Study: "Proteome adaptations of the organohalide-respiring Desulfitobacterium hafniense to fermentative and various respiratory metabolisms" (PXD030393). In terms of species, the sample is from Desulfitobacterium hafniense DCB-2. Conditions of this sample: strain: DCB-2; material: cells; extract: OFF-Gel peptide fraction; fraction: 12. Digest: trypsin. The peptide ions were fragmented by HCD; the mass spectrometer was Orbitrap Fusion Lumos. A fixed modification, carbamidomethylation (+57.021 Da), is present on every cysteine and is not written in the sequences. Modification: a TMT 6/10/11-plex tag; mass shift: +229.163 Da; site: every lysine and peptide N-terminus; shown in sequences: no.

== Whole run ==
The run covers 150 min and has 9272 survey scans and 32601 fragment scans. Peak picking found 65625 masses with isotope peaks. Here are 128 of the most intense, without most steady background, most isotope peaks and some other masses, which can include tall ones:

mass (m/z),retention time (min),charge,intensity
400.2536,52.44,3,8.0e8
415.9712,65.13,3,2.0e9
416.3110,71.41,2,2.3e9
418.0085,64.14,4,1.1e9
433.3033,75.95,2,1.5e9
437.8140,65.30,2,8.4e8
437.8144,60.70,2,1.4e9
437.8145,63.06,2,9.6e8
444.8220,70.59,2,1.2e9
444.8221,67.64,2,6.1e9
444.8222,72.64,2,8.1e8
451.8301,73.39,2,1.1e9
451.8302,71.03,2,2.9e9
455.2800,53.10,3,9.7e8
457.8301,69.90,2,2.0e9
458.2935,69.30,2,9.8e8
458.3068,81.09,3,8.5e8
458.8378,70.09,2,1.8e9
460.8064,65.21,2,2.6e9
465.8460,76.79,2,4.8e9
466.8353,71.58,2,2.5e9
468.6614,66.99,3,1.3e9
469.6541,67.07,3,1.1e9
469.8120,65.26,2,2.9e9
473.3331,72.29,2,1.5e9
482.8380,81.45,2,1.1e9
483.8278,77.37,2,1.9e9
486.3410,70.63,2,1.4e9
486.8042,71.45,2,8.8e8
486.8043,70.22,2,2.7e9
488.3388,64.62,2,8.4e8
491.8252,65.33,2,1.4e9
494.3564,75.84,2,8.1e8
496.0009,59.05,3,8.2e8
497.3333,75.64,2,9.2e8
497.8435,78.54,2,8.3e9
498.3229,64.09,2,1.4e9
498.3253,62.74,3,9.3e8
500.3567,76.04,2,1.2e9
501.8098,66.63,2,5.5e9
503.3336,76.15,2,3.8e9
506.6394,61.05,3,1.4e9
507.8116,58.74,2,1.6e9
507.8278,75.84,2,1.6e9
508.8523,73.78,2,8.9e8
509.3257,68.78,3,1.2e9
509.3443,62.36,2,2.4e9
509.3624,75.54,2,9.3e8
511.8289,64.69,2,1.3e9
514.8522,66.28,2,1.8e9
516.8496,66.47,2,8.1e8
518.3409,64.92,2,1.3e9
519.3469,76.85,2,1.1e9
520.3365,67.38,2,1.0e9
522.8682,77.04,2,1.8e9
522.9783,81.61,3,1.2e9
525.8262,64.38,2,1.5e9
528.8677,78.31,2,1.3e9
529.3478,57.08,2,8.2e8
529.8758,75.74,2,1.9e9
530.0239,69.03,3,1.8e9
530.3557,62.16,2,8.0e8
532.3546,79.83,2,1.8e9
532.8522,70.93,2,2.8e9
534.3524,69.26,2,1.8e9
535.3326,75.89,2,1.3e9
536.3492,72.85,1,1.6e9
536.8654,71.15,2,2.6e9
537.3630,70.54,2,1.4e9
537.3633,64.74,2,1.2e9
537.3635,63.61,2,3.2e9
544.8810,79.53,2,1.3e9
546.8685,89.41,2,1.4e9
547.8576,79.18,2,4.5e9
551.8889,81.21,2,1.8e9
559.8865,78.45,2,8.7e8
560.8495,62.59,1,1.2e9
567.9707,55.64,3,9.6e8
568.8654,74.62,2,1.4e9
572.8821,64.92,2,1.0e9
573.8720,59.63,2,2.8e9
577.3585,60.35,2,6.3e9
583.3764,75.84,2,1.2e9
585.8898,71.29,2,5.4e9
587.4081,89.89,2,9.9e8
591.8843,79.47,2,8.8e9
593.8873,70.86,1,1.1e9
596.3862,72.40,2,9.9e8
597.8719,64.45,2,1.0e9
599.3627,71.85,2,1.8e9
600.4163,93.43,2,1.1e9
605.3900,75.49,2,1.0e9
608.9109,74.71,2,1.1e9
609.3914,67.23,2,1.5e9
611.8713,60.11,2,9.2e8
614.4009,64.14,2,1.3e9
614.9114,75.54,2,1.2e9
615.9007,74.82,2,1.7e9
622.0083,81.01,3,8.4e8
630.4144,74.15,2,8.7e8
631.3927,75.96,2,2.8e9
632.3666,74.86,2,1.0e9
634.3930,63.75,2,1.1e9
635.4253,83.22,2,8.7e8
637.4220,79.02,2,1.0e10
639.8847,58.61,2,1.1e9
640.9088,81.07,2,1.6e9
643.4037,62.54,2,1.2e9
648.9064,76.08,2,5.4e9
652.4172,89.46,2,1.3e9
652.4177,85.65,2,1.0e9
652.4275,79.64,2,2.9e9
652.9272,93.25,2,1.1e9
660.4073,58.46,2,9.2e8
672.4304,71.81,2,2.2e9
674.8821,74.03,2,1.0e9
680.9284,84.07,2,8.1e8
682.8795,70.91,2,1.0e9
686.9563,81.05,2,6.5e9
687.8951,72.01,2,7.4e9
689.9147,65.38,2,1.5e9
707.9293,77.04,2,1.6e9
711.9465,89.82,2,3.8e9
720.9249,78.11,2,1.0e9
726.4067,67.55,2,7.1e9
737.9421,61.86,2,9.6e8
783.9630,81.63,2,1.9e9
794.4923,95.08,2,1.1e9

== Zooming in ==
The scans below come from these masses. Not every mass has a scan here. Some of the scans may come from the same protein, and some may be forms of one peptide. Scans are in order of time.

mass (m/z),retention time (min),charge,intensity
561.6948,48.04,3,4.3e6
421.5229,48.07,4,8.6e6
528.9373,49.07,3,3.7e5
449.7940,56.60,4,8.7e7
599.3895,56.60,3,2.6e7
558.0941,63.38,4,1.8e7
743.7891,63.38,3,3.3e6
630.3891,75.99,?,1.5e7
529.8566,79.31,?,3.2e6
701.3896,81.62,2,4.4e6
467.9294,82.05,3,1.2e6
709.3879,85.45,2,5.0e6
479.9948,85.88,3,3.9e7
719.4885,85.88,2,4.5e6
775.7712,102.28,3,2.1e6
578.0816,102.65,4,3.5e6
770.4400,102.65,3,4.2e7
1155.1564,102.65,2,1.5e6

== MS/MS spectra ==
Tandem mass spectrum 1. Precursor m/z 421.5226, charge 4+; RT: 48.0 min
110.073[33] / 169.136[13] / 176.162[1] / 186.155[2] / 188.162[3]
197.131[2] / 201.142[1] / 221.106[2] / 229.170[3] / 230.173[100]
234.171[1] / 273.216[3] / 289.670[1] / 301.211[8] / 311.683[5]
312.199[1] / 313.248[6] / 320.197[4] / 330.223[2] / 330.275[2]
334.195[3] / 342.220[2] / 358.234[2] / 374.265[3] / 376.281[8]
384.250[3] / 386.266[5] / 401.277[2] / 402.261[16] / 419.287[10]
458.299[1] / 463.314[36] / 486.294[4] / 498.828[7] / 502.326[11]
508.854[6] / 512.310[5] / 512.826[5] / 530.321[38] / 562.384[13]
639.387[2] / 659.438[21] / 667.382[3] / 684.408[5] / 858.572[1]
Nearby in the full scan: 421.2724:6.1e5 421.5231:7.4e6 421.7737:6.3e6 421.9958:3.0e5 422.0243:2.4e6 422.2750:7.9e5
Peak annotations: 376.28 y1; 463.31 y2; 562.38 y3; 659.44 y4; 330.22 y4++; 508.85 y5++; 301.21 b1; 402.26 b2; 530.32 b3; 667.38 b4; 334.20 b4++; 512.83 b5++; 342.22 b5+++; 384.25 b2-H2O; 512.31 b3-H2O; 273.22 a1; 374.27 a2; 502.33 a3; 639.39 a4; 169.14 int. PV-CO; 197.13 int. PV; 110.07 imm(H); 230.17 cleaved tag
Candidates, best first:
- ATQHKPVSK, 99%

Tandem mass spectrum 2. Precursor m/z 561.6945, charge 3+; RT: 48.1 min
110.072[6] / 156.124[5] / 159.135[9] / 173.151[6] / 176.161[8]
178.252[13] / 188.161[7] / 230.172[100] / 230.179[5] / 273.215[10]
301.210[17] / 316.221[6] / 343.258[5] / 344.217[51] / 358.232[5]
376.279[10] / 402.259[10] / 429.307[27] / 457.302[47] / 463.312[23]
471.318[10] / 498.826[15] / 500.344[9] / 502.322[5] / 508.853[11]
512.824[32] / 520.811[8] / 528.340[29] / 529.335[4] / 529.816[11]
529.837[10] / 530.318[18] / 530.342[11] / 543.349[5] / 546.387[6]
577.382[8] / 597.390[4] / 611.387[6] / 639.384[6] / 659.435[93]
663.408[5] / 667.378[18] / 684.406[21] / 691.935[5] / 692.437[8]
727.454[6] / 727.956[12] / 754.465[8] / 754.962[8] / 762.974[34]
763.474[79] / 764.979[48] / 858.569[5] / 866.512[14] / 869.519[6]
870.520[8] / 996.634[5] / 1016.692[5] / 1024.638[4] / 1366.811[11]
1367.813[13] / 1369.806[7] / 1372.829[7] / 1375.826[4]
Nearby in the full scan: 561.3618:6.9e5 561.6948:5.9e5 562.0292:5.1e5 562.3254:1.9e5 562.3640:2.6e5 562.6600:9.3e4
The same neutral mass as scan 1, at another charge and at about the same time. The peaks in common include that scan's b2, b3, b4, b5++, y1, y2, y4 and y5++.
Peak annotations: 376.28 y1; 463.31 y2; 659.44 y4; 1016.69 y5; 508.85 y5++; 577.38 y6++; 691.94 y8++; 301.21 b1; 402.26 b2; 530.32 b3; 667.38 b4; 1024.64 b5; 512.82 b5++; 500.34 y5-NH3++; 273.22 a1; 502.32 a3; 639.38 a4; 110.07 imm(H); 230.17 cleaved tag; 692.44 y8++ isotope
Candidates, best first:
- ATQHKPVSK, 99%

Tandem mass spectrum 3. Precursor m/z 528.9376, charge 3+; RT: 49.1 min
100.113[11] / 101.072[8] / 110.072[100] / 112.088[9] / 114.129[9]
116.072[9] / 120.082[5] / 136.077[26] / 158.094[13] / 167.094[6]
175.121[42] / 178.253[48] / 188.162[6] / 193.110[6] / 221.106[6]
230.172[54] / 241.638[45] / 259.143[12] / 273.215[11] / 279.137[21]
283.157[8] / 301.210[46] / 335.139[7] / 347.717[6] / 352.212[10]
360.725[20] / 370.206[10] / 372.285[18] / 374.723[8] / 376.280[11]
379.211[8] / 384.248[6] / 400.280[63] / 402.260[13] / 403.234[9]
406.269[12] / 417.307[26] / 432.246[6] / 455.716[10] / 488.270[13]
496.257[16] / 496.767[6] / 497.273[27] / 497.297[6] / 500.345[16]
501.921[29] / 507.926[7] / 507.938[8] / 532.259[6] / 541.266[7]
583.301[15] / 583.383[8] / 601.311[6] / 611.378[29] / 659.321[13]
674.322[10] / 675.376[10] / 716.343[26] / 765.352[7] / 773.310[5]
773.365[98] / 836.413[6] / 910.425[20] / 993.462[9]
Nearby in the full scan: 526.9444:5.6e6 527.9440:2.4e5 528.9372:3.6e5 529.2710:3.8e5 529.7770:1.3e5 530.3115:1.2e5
Peak annotations: 175.12 y1; 496.26 y4; 659.32 y5; 716.34 y6; 773.37 y7; 910.43 y8; 455.72 y8++; 301.21 b1; 400.28 b2; 675.38 b4; 158.09 y1-NH3; 259.14 y2-NH3; 993.46 y9-CH4SO; 611.38 b4-CH4SO; 273.22 a1; 372.29 a2; 500.35 a3; 335.14 int. GGYG; 101.07 imm(Q); 110.07 imm(H); 112.09 imm(R-NH3); 136.08 imm(Y); 230.17 cleaved tag
Candidates, best first:
- AVQM(+15.99)HGGYGYTR, 99%

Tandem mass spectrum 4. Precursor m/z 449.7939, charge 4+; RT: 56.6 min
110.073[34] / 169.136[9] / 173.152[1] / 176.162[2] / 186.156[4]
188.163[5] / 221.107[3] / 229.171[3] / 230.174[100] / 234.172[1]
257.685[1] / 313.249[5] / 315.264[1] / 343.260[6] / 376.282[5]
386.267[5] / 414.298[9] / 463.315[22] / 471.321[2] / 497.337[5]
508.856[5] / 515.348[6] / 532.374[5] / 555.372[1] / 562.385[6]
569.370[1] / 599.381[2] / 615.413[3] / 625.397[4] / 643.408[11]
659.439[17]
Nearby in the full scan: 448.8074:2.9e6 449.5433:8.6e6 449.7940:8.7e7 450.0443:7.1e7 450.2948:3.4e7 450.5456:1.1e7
Against scan 2, this peptide measures about 113.08 Da heavier. The peaks in common include that scan's y1, y2, y4 and y5++. Shifted by that mass, divided by the ion's charge: scan 2's b1 to 414.30 (b2 here), b2 to 515.35 (b3 here), b3 to 643.41 (b4 here), b5++ to 569.37 (b6++ here).
Peak annotations: 376.28 y1; 463.32 y2; 562.39 y3; 659.44 y4; 508.86 y5++; 343.26 b1; 414.30 b2; 515.35 b3; 643.41 b4; 569.37 b6++; 497.34 b3-H2O; 625.40 b4-H2O; 315.26 a1; 615.41 a4; 110.07 imm(H); 230.17 cleaved tag
Candidates, best first:
- LATQHKPVSK, 99%

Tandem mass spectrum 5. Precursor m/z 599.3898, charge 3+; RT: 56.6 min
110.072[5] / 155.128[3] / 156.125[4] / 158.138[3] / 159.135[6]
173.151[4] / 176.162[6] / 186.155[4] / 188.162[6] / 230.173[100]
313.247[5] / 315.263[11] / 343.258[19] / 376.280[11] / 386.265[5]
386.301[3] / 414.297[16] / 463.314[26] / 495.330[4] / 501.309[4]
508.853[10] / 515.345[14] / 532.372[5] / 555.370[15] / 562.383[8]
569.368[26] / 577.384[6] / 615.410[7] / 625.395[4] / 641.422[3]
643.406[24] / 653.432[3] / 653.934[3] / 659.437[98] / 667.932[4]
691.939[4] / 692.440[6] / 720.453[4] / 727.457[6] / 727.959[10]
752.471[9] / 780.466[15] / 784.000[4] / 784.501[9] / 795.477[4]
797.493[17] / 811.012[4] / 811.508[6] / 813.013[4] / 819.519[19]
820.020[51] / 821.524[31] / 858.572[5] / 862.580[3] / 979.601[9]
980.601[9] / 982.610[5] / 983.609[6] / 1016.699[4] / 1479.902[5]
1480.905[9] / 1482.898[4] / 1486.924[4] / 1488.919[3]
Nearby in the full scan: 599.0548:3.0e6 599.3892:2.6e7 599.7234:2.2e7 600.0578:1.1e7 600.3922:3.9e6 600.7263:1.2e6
Same neutral mass as scan 4, at another charge and at about the same time. Recurring here: that scan's b3, b4, b6++, y1, y2, y3, y4 and y5++.
Peak annotations: 376.28 y1; 463.31 y2; 562.38 y3; 659.44 y4; 1016.70 y5; 508.85 y5++; 577.38 y6++; 691.94 y8++; 727.46 y9++; 343.26 b1; 414.30 b2; 515.35 b3; 643.41 b4; 780.47 b5; 569.37 b6++; 641.42 y4-H2O; 625.40 b4-H2O; 315.26 a1; 386.30 a2; 615.41 a4; 752.47 a5; 495.33 int. HK; 110.07 imm(H); 230.17 cleaved tag; 692.44 y8++ isotope; 727.96 y9++ isotope
Candidates, best first:
- LATQHKPVSK, 99%

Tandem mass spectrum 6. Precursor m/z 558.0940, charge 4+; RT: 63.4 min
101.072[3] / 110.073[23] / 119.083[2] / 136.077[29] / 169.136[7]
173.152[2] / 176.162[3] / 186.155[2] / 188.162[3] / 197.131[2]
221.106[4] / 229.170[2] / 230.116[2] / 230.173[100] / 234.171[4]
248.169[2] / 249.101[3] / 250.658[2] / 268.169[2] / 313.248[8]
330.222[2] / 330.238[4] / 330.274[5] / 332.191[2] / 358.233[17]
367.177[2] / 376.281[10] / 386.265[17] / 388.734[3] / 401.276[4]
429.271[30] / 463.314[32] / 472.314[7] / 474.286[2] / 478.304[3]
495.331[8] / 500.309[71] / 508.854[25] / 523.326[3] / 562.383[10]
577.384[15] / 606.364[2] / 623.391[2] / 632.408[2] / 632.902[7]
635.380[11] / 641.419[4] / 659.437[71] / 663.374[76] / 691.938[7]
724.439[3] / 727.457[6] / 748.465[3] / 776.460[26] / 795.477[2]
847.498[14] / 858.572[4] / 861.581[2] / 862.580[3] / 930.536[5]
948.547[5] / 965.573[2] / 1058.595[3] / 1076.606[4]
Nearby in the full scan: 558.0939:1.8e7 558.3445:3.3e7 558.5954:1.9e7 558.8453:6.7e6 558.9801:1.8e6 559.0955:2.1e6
Against scan 5, the neutral mass is about 433.20 Da heavier. The peaks in common include scan 5's y1, y2, y3, y4, y5++, y6++, y8++ and y9++. Shifted by that mass: scan 5's b1 to 776.46 (b5 here), b2 to 847.50 (b6 here), b3 to 948.55 (b7 here), b4 to 1076.61 (b8 here).
Peak annotations: 376.28 y1; 463.31 y2; 562.38 y3; 659.44 y4; 330.22 y4++; 508.85 y5++; 577.38 y6++; 641.42 y7++; 691.94 y8++; 727.46 y9++; 358.23 b1; 429.27 b2; 500.31 b3; 663.37 b4; 776.46 b5; 847.50 b6; 948.55 b7; 1076.61 b8; 632.41 y7-H2O++; 632.90 y7-NH3++; 930.54 b7-H2O; 1058.60 b8-H2O; 330.24 a1; 401.28 a2; 472.31 a3; 635.38 a4; 748.47 a5; 169.14 int. PV-CO; 197.13 int. PV; 230.12 int. TQ; 367.18 int. TQH; 495.33 int. HK; 623.39 int. QHK; 724.44 int. TQHK; 101.07 imm(Q); 110.07 imm(H); 136.08 imm(Y); 230.17 cleaved tag
Candidates, best first:
- QAAYLATQHKPVSK, 99%

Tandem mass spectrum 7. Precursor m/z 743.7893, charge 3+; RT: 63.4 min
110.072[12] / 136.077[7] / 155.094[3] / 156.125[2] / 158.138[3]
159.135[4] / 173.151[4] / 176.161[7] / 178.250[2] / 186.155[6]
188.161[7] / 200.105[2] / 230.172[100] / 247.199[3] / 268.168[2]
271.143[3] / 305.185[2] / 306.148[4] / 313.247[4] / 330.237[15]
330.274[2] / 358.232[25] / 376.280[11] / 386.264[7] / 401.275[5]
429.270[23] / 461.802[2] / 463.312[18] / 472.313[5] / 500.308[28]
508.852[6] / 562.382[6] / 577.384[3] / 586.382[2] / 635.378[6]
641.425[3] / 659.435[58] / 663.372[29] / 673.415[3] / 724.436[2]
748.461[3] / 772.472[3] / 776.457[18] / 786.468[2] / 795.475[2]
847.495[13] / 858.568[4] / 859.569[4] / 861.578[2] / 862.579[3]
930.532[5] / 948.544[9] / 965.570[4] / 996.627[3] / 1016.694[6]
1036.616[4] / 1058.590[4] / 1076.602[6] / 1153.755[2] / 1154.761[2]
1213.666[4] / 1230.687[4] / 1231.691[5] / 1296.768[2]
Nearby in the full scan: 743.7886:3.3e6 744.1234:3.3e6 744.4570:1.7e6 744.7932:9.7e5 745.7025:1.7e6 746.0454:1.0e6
Same neutral mass as scan 6, in a different charge state and at about the same time. Shared peaks include scan 6's b7, b8, y1, y2, y3, y4, y5++ and y6++.
Peak annotations: 376.28 y1; 463.31 y2; 562.38 y3; 659.44 y4; 1016.69 y5; 508.85 y5++; 1153.76 y6; 577.38 y6++; 358.23 b1; 429.27 b2; 500.31 b3; 663.37 b4; 776.46 b5; 847.50 b6; 948.54 b7; 1076.60 b8; 1213.67 b9; 641.43 y4-H2O; 930.53 b7-H2O; 1058.59 b8-H2O; 330.24 a1; 401.28 a2; 472.31 a3; 635.38 a4; 748.46 a5; 306.15 int. AAY; 724.44 int. TQHK; 110.07 imm(H); 136.08 imm(Y); 230.17 cleaved tag; 1154.76 y6 isotope
Candidates, best first:
- QAAYLATQHKPVSK, 99%

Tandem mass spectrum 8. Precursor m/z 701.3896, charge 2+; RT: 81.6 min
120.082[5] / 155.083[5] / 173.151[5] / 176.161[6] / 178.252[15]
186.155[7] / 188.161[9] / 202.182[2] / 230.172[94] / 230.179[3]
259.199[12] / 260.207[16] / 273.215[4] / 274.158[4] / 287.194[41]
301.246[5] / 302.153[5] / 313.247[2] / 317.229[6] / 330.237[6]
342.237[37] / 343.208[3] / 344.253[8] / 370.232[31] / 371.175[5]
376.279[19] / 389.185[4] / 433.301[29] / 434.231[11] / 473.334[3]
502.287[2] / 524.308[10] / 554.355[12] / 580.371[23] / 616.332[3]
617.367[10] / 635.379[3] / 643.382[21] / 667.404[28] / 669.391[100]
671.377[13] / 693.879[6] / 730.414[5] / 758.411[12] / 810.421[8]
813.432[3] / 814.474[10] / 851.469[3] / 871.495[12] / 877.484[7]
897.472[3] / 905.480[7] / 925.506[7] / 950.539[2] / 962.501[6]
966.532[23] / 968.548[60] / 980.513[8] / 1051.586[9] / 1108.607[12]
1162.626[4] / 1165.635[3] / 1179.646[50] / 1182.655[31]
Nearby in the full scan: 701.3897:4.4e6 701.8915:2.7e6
Peak annotations: 376.28 y1; 433.30 y2; 580.37 y3; 667.40 y4; 814.47 y5; 871.50 y6; 968.55 y7; 287.19 b1; 434.23 b2; 950.54 y7-H2O; 1051.59 y8-CH4SO; 370.23 b2-CH4SO; 524.31 b4-CH4SO; 671.38 b5-CH4SO; 758.41 b6-CH4SO; 905.48 b7-CH4SO; 962.50 b8-CH4SO; 259.20 a1; 669.39 precursor-CH4SO++; 302.15 int. PGF; 389.19 int. PGFS; 120.08 imm(F); 230.17 cleaved tag
Candidates, best first:
- GM(+15.99)PGFSFGK, 99%

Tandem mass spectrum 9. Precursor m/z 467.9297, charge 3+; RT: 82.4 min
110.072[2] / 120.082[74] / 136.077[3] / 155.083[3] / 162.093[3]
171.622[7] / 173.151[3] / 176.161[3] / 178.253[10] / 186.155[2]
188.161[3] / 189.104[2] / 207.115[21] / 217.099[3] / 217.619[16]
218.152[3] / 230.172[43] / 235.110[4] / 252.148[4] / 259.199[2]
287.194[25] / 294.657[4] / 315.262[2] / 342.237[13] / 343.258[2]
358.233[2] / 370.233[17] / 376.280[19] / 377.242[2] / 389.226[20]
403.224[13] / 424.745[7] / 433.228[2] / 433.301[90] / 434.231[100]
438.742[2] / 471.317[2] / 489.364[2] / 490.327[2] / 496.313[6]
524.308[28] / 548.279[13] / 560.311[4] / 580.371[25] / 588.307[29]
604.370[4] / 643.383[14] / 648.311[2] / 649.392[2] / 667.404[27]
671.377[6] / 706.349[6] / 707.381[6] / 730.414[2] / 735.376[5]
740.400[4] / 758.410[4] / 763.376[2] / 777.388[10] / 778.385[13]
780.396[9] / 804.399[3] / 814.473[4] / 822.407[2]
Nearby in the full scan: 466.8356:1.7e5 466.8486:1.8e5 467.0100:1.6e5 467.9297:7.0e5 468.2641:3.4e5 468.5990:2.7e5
The same neutral mass as scan 8, at another charge. The peaks in common include that scan's b1, b2, y1, y2, y3, y4 and y5.
Peak annotations: 376.28 y1; 433.30 y2; 580.37 y3; 667.40 y4; 814.47 y5; 287.19 b1; 434.23 b2; 588.31 b4; 735.38 b5; 822.41 b6; 649.39 y4-H2O; 370.23 b2-CH4SO; 524.31 b4-CH4SO; 671.38 b5-CH4SO; 758.41 b6-CH4SO; 804.40 b6-H2O; 259.20 a1; 560.31 a4; 707.38 a5; 155.08 int. PG; 207.12 int. FS-CO; 217.10 int. FS-H2O; 235.11 int. FS; 120.08 imm(F); 230.17 cleaved tag
Candidates, best first:
- GM(+15.99)PGFSFGK, 99%

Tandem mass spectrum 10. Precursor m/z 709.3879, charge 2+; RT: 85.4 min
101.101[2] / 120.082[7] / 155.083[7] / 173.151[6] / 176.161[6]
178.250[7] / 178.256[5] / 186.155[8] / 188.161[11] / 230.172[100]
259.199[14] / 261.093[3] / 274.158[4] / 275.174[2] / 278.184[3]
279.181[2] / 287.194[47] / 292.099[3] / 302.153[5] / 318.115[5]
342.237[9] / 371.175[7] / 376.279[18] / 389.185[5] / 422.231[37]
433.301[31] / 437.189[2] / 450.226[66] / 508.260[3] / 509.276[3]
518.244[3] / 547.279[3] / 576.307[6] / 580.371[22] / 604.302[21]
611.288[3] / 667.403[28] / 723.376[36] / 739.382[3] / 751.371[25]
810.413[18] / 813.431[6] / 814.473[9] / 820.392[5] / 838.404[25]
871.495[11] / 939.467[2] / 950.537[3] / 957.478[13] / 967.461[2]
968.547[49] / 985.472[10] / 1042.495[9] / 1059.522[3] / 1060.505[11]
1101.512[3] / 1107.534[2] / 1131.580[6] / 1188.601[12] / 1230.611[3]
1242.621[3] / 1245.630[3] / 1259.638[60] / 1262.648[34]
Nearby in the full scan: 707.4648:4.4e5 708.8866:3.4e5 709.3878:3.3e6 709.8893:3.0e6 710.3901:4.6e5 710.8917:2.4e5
Relative to scan 9, the neutral mass is about 15.99 Da heavier. The peaks in common include scan 9's b1, y1, y2, y3, y4 and y5. Moved by the same mass: scan 9's b2 to 450.23, b4 to 604.30, b5 to 751.37, b6 to 838.40.
Peak annotations: 376.28 y1; 433.30 y2; 580.37 y3; 667.40 y4; 814.47 y5; 871.50 y6; 968.55 y7; 1131.58 y8; 287.19 b1; 450.23 b2; 547.28 b3; 604.30 b4; 751.37 b5; 838.40 b6; 985.47 b7; 1042.50 b8; 950.54 y7-H2O; 820.39 b6-H2O; 967.46 b7-H2O; 259.20 a1; 422.23 a2; 576.31 a4; 723.38 a5; 810.41 a6; 957.48 a7; 155.08 int. PG; 261.09 int. M(+31.99)P; 302.15 int. PGF; 318.12 int. M(+31.99)PG; 389.19 int. PGFS; 120.08 imm(F); 230.17 cleaved tag
Candidates, best first:
- GM(+31.99)PGFSFGK, 90%

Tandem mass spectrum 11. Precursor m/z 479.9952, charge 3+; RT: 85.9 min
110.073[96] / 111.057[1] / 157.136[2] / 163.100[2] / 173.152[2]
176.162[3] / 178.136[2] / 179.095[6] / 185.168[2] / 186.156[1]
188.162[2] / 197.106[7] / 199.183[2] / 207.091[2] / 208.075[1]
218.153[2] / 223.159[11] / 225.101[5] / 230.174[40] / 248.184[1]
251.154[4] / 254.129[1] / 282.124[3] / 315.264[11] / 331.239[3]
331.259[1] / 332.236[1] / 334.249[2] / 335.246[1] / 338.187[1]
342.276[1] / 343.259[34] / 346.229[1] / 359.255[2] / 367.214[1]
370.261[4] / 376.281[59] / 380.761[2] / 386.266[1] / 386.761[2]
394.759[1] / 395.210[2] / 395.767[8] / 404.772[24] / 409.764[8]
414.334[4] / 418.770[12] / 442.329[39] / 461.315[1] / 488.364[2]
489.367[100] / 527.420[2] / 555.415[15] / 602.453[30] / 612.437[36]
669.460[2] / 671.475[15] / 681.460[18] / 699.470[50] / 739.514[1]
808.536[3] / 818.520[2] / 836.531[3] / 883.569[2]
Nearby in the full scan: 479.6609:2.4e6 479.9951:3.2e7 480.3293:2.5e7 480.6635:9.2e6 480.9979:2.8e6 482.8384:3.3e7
Peak annotations: 376.28 y1; 489.37 y2; 602.45 y3; 739.51 y4; 370.26 y4++; 883.57 y6; 343.26 b1; 442.33 b2; 555.42 b3; 612.44 b4; 699.47 b5; 836.53 b6; 418.77 b6++; 359.26 y1-NH3; 808.54 y5-H2O; 404.77 y5-H2O++; 681.46 b5-H2O; 818.52 b6-H2O; 409.76 b6-H2O++; 315.26 a1; 414.33 a2; 527.42 a3; 671.48 a5; 197.11 int. SH-CO; 207.09 int. SH-H2O; 223.16 int. HI-CO; 225.10 int. SH; 251.15 int. HI; 282.12 int. GSH; 338.19 int. SHI; 395.21 int. IGSH; 110.07 imm(H); 230.17 cleaved tag
Candidates, best first:
- IVIGSHILK, 99%

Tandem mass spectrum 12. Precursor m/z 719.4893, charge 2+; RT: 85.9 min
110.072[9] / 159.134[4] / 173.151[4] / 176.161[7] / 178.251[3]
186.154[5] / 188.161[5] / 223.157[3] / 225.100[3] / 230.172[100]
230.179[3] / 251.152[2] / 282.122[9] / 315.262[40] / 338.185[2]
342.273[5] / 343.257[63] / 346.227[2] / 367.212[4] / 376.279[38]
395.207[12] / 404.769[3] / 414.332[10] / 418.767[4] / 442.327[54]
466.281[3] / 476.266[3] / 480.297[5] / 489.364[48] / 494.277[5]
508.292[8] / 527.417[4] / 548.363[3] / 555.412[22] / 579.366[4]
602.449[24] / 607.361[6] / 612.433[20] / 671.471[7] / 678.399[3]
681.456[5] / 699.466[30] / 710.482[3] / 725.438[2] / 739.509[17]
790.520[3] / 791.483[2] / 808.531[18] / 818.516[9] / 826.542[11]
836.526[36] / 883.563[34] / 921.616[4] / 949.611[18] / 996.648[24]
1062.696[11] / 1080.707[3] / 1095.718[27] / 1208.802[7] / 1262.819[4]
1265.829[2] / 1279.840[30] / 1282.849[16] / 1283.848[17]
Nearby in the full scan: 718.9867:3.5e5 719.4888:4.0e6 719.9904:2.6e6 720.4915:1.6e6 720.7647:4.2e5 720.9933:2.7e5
Same neutral mass as scan 11, in a different charge state and at about the same time. Shared peaks include scan 11's b5, b6, b6++, y1, y2, y3, y4 and y6.
Peak annotations: 376.28 y1; 489.36 y2; 602.45 y3; 739.51 y4; 826.54 y5; 883.56 y6; 996.65 y7; 1095.72 y8; 548.36 y8++; 343.26 b1; 442.33 b2; 555.41 b3; 612.43 b4; 699.47 b5; 836.53 b6; 418.77 b6++; 949.61 b7; 1062.70 b8; 808.53 y5-H2O; 404.77 y5-H2O++; 681.46 b5-H2O; 818.52 b6-H2O; 315.26 a1; 414.33 a2; 527.42 a3; 671.47 a5; 921.62 a7; 710.48 precursor-H2O++; 223.16 int. HI-CO; 225.10 int. SH; 251.15 int. HI; 282.12 int. GSH; 338.19 int. SHI; 395.21 int. IGSH; 110.07 imm(H); 230.17 cleaved tag
Candidates, best first:
- IVIGSHILK, 99%

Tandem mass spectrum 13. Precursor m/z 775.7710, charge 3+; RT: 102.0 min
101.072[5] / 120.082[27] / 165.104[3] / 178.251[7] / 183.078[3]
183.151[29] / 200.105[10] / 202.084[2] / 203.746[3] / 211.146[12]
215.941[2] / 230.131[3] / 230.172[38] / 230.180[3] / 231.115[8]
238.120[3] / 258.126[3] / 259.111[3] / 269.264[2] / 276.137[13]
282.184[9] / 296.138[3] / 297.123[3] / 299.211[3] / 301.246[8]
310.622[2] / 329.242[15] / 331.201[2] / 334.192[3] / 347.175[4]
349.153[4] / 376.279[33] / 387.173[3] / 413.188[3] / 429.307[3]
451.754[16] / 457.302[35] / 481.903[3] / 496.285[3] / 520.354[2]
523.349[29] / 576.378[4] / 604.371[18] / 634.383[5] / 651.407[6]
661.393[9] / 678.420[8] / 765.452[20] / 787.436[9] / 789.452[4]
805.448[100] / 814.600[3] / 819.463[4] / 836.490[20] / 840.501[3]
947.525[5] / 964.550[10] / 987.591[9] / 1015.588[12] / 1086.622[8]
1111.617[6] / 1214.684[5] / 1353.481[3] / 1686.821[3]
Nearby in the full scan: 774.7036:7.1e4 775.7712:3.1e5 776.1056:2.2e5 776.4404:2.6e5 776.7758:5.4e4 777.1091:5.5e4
Peak annotations: no ion series assigned
Candidates, best first: no peptide assigned

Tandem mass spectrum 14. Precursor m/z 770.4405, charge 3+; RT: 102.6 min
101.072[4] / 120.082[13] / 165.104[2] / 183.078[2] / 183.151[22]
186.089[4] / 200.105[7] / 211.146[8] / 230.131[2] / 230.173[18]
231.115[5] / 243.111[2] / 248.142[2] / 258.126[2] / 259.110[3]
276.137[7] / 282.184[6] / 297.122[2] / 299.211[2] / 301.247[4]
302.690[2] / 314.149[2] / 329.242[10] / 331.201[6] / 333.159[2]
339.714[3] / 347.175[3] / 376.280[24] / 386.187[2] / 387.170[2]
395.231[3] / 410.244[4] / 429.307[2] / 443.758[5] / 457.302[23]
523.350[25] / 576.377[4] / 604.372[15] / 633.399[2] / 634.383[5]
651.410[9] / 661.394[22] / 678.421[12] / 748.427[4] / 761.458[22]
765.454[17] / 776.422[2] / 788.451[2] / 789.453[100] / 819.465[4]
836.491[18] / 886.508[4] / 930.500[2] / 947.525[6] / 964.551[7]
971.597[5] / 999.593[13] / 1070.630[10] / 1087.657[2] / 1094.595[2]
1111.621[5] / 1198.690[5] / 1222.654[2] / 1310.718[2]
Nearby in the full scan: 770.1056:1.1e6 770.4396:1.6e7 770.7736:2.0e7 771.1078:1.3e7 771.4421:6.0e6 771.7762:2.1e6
Peak annotations: 376.28 y1; 523.35 y2; 651.41 y3; 765.45 y4; 836.49 y5; 964.55 y6; 1111.62 y7; 1310.72 y9; 329.24 b1; 457.30 b2; 604.37 b3; 661.39 b4; 789.45 b5; 886.51 b6; 999.59 b7; 1070.63 b8; 1198.69 b9; 633.40 y3-H2O; 634.38 y3-NH3; 748.43 y4-NH3; 819.47 y5-NH3; 947.53 y6-NH3; 1094.60 y7-NH3; 1222.65 y8-NH3; 301.25 a1; 429.31 a2; 576.38 a3; 761.46 a5; 971.60 a7; 183.15 int. PI-CO; 186.09 int. GQ; 200.11 int. AQ; 211.15 int. PI; 243.11 int. NQ; 248.14 int. QF-CO; 276.14 int. QF; 282.18 int. PIA; 314.15 int. QAN; 333.16 int. QFG; 347.18 int. AQF; 410.24 int. QPIA; 101.07 imm(Q); 120.08 imm(F); 230.17 cleaved tag
Candidates, best first:
- VQFGQPIAQFQANQFK, 99%

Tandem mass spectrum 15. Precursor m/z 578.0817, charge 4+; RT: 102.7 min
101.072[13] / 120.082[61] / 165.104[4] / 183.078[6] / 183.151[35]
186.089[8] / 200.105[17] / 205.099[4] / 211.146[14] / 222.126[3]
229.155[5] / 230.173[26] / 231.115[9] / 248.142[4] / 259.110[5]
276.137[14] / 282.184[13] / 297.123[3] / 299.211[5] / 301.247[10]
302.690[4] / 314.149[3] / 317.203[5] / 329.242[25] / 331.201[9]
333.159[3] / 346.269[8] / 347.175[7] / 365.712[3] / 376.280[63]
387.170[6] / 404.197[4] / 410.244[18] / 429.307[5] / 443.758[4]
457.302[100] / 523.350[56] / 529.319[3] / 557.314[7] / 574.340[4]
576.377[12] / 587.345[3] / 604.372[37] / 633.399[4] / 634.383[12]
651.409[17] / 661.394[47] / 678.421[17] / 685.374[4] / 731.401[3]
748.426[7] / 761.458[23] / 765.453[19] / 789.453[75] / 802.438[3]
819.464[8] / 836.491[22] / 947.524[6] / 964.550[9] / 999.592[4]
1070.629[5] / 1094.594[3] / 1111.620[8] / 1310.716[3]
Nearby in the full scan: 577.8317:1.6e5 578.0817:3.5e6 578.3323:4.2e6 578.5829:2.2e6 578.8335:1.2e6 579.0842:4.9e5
The same neutral mass as scan 14, at another charge and at about the same time. Recurring here: scan 14's y1, y2, y3, y4, y5, y6, y7 and y9.
Peak annotations: 376.28 y1; 523.35 y2; 651.41 y3; 765.45 y4; 836.49 y5; 964.55 y6; 1111.62 y7; 1310.72 y9; 329.24 b1; 457.30 b2; 604.37 b3; 661.39 b4; 789.45 b5; 999.59 b7; 1070.63 b8; 633.40 y3-H2O; 634.38 y3-NH3; 748.43 y4-NH3; 819.46 y5-NH3; 947.52 y6-NH3; 1094.59 y7-NH3; 587.35 b3-NH3; 301.25 a1; 429.31 a2; 576.38 a3; 761.46 a5; 183.15 int. PI-CO; 186.09 int. GQ; 200.11 int. AQ; 205.10 int. FG; 211.15 int. PI; 248.14 int. QF-CO; 276.14 int. QF; 282.18 int. PIA; 314.15 int. QAN; 333.16 int. QFG; 347.18 int. AQF; 404.20 int. QFQ; 410.24 int. QPIA; 557.31 int. PIAQF; 685.37 int. PIAQFQ; 101.07 imm(Q); 120.08 imm(F); 230.17 cleaved tag
Candidates, best first:
- VQFGQPIAQFQANQFK, 99%

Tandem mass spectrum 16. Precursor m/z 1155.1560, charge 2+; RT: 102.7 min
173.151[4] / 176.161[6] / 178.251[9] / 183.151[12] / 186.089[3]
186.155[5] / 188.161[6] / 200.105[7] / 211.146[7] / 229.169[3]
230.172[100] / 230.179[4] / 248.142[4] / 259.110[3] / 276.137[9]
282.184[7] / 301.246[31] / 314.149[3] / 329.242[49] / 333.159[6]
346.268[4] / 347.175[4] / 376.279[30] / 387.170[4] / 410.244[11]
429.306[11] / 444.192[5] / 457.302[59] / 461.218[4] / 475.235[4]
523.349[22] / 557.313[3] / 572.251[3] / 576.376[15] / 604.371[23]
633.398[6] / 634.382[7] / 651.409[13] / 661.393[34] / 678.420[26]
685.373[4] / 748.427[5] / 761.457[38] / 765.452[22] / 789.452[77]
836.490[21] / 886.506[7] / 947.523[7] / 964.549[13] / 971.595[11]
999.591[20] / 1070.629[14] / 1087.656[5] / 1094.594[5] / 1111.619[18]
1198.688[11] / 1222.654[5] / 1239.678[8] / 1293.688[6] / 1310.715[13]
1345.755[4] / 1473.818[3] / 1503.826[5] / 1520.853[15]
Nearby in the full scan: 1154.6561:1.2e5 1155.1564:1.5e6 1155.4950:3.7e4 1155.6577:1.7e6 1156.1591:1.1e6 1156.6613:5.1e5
Same neutral mass as scan 15, at another charge and at about the same time. Shared peaks include that scan's y1, y2, y3, y4, y5, y6, y7 and y9.
Peak annotations: 376.28 y1; 523.35 y2; 651.41 y3; 765.45 y4; 836.49 y5; 964.55 y6; 1111.62 y7; 1239.68 y8; 1310.72 y9; 1520.85 y11; 329.24 b1; 457.30 b2; 604.37 b3; 661.39 b4; 789.45 b5; 886.51 b6; 999.59 b7; 1070.63 b8; 1198.69 b9; 1345.76 b10; 1473.82 b11; 633.40 y3-H2O; 634.38 y3-NH3; 748.43 y4-NH3; 947.52 y6-NH3; 1094.59 y7-NH3; 1222.65 y8-NH3; 1293.69 y9-NH3; 1503.83 y11-NH3; 301.25 a1; 429.31 a2; 576.38 a3; 761.46 a5; 971.60 a7; 183.15 int. PI-CO; 186.09 int. GQ; 200.11 int. AQ; 211.15 int. PI; 248.14 int. QF-CO; 276.14 int. QF; 282.18 int. PIA; 314.15 int. QAN; 333.16 int. QFG; 347.18 int. AQF; 410.24 int. QPIA; 461.22 int. QFGQ; 475.24 int. AQFQ; 557.31 int. PIAQF; 685.37 int. PIAQFQ; 230.17 cleaved tag
Candidates, best first:
- VQFGQPIAQFQANQFK, 99%

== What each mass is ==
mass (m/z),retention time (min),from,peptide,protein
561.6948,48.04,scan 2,ATQHKPVSK,Acyl-CoA dehydrogenase domain protein (B8FXG7)
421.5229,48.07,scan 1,ATQHKPVSK,Acyl-CoA dehydrogenase domain protein (B8FXG7)
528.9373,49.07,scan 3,AVQM(+15.99)HGGYGYTR,Acyl-CoA dehydrogenase domain protein (B8FXG7)
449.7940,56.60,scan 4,LATQHKPVSK,Acyl-CoA dehydrogenase domain protein (B8FXG7)
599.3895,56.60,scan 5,LATQHKPVSK,Acyl-CoA dehydrogenase domain protein (B8FXG7)
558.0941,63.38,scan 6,QAAYLATQHKPVSK,Acyl-CoA dehydrogenase domain protein (B8FXG7)
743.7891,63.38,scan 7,QAAYLATQHKPVSK,Acyl-CoA dehydrogenase domain protein (B8FXG7)
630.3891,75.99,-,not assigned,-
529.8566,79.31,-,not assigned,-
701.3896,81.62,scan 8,GM(+15.99)PGFSFGK,Acyl-CoA dehydrogenase domain protein (B8FXG7)
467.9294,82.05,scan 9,GM(+15.99)PGFSFGK,Acyl-CoA dehydrogenase domain protein (B8FXG7)
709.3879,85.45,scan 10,GM(+31.99)PGFSFGK,Acyl-CoA dehydrogenase domain protein (B8FXG7)
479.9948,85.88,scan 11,IVIGSHILK,Acyl-CoA dehydrogenase domain protein (B8FXG7)
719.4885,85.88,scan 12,IVIGSHILK,Acyl-CoA dehydrogenase domain protein (B8FXG7)
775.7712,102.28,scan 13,not assigned,-
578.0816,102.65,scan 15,VQFGQPIAQFQANQFK,Acyl-CoA dehydrogenase domain protein (B8FXG7)
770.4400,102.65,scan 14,VQFGQPIAQFQANQFK,Acyl-CoA dehydrogenase domain protein (B8FXG7)
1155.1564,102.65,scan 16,VQFGQPIAQFQANQFK,Acyl-CoA dehydrogenase domain protein (B8FXG7)

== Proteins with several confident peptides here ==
- Scans 1, 2, 3, 4, 5, 6, 7, 8, 9, 10, 11, 12, 14, 15 and 16: 7 peptides of Acyl-CoA dehydrogenase domain protein (Dhaf_2863, B8FXG7). These scans cover residues 189-197, 269-284, 301-314, 334-345 and 371-379 of its 380 residues.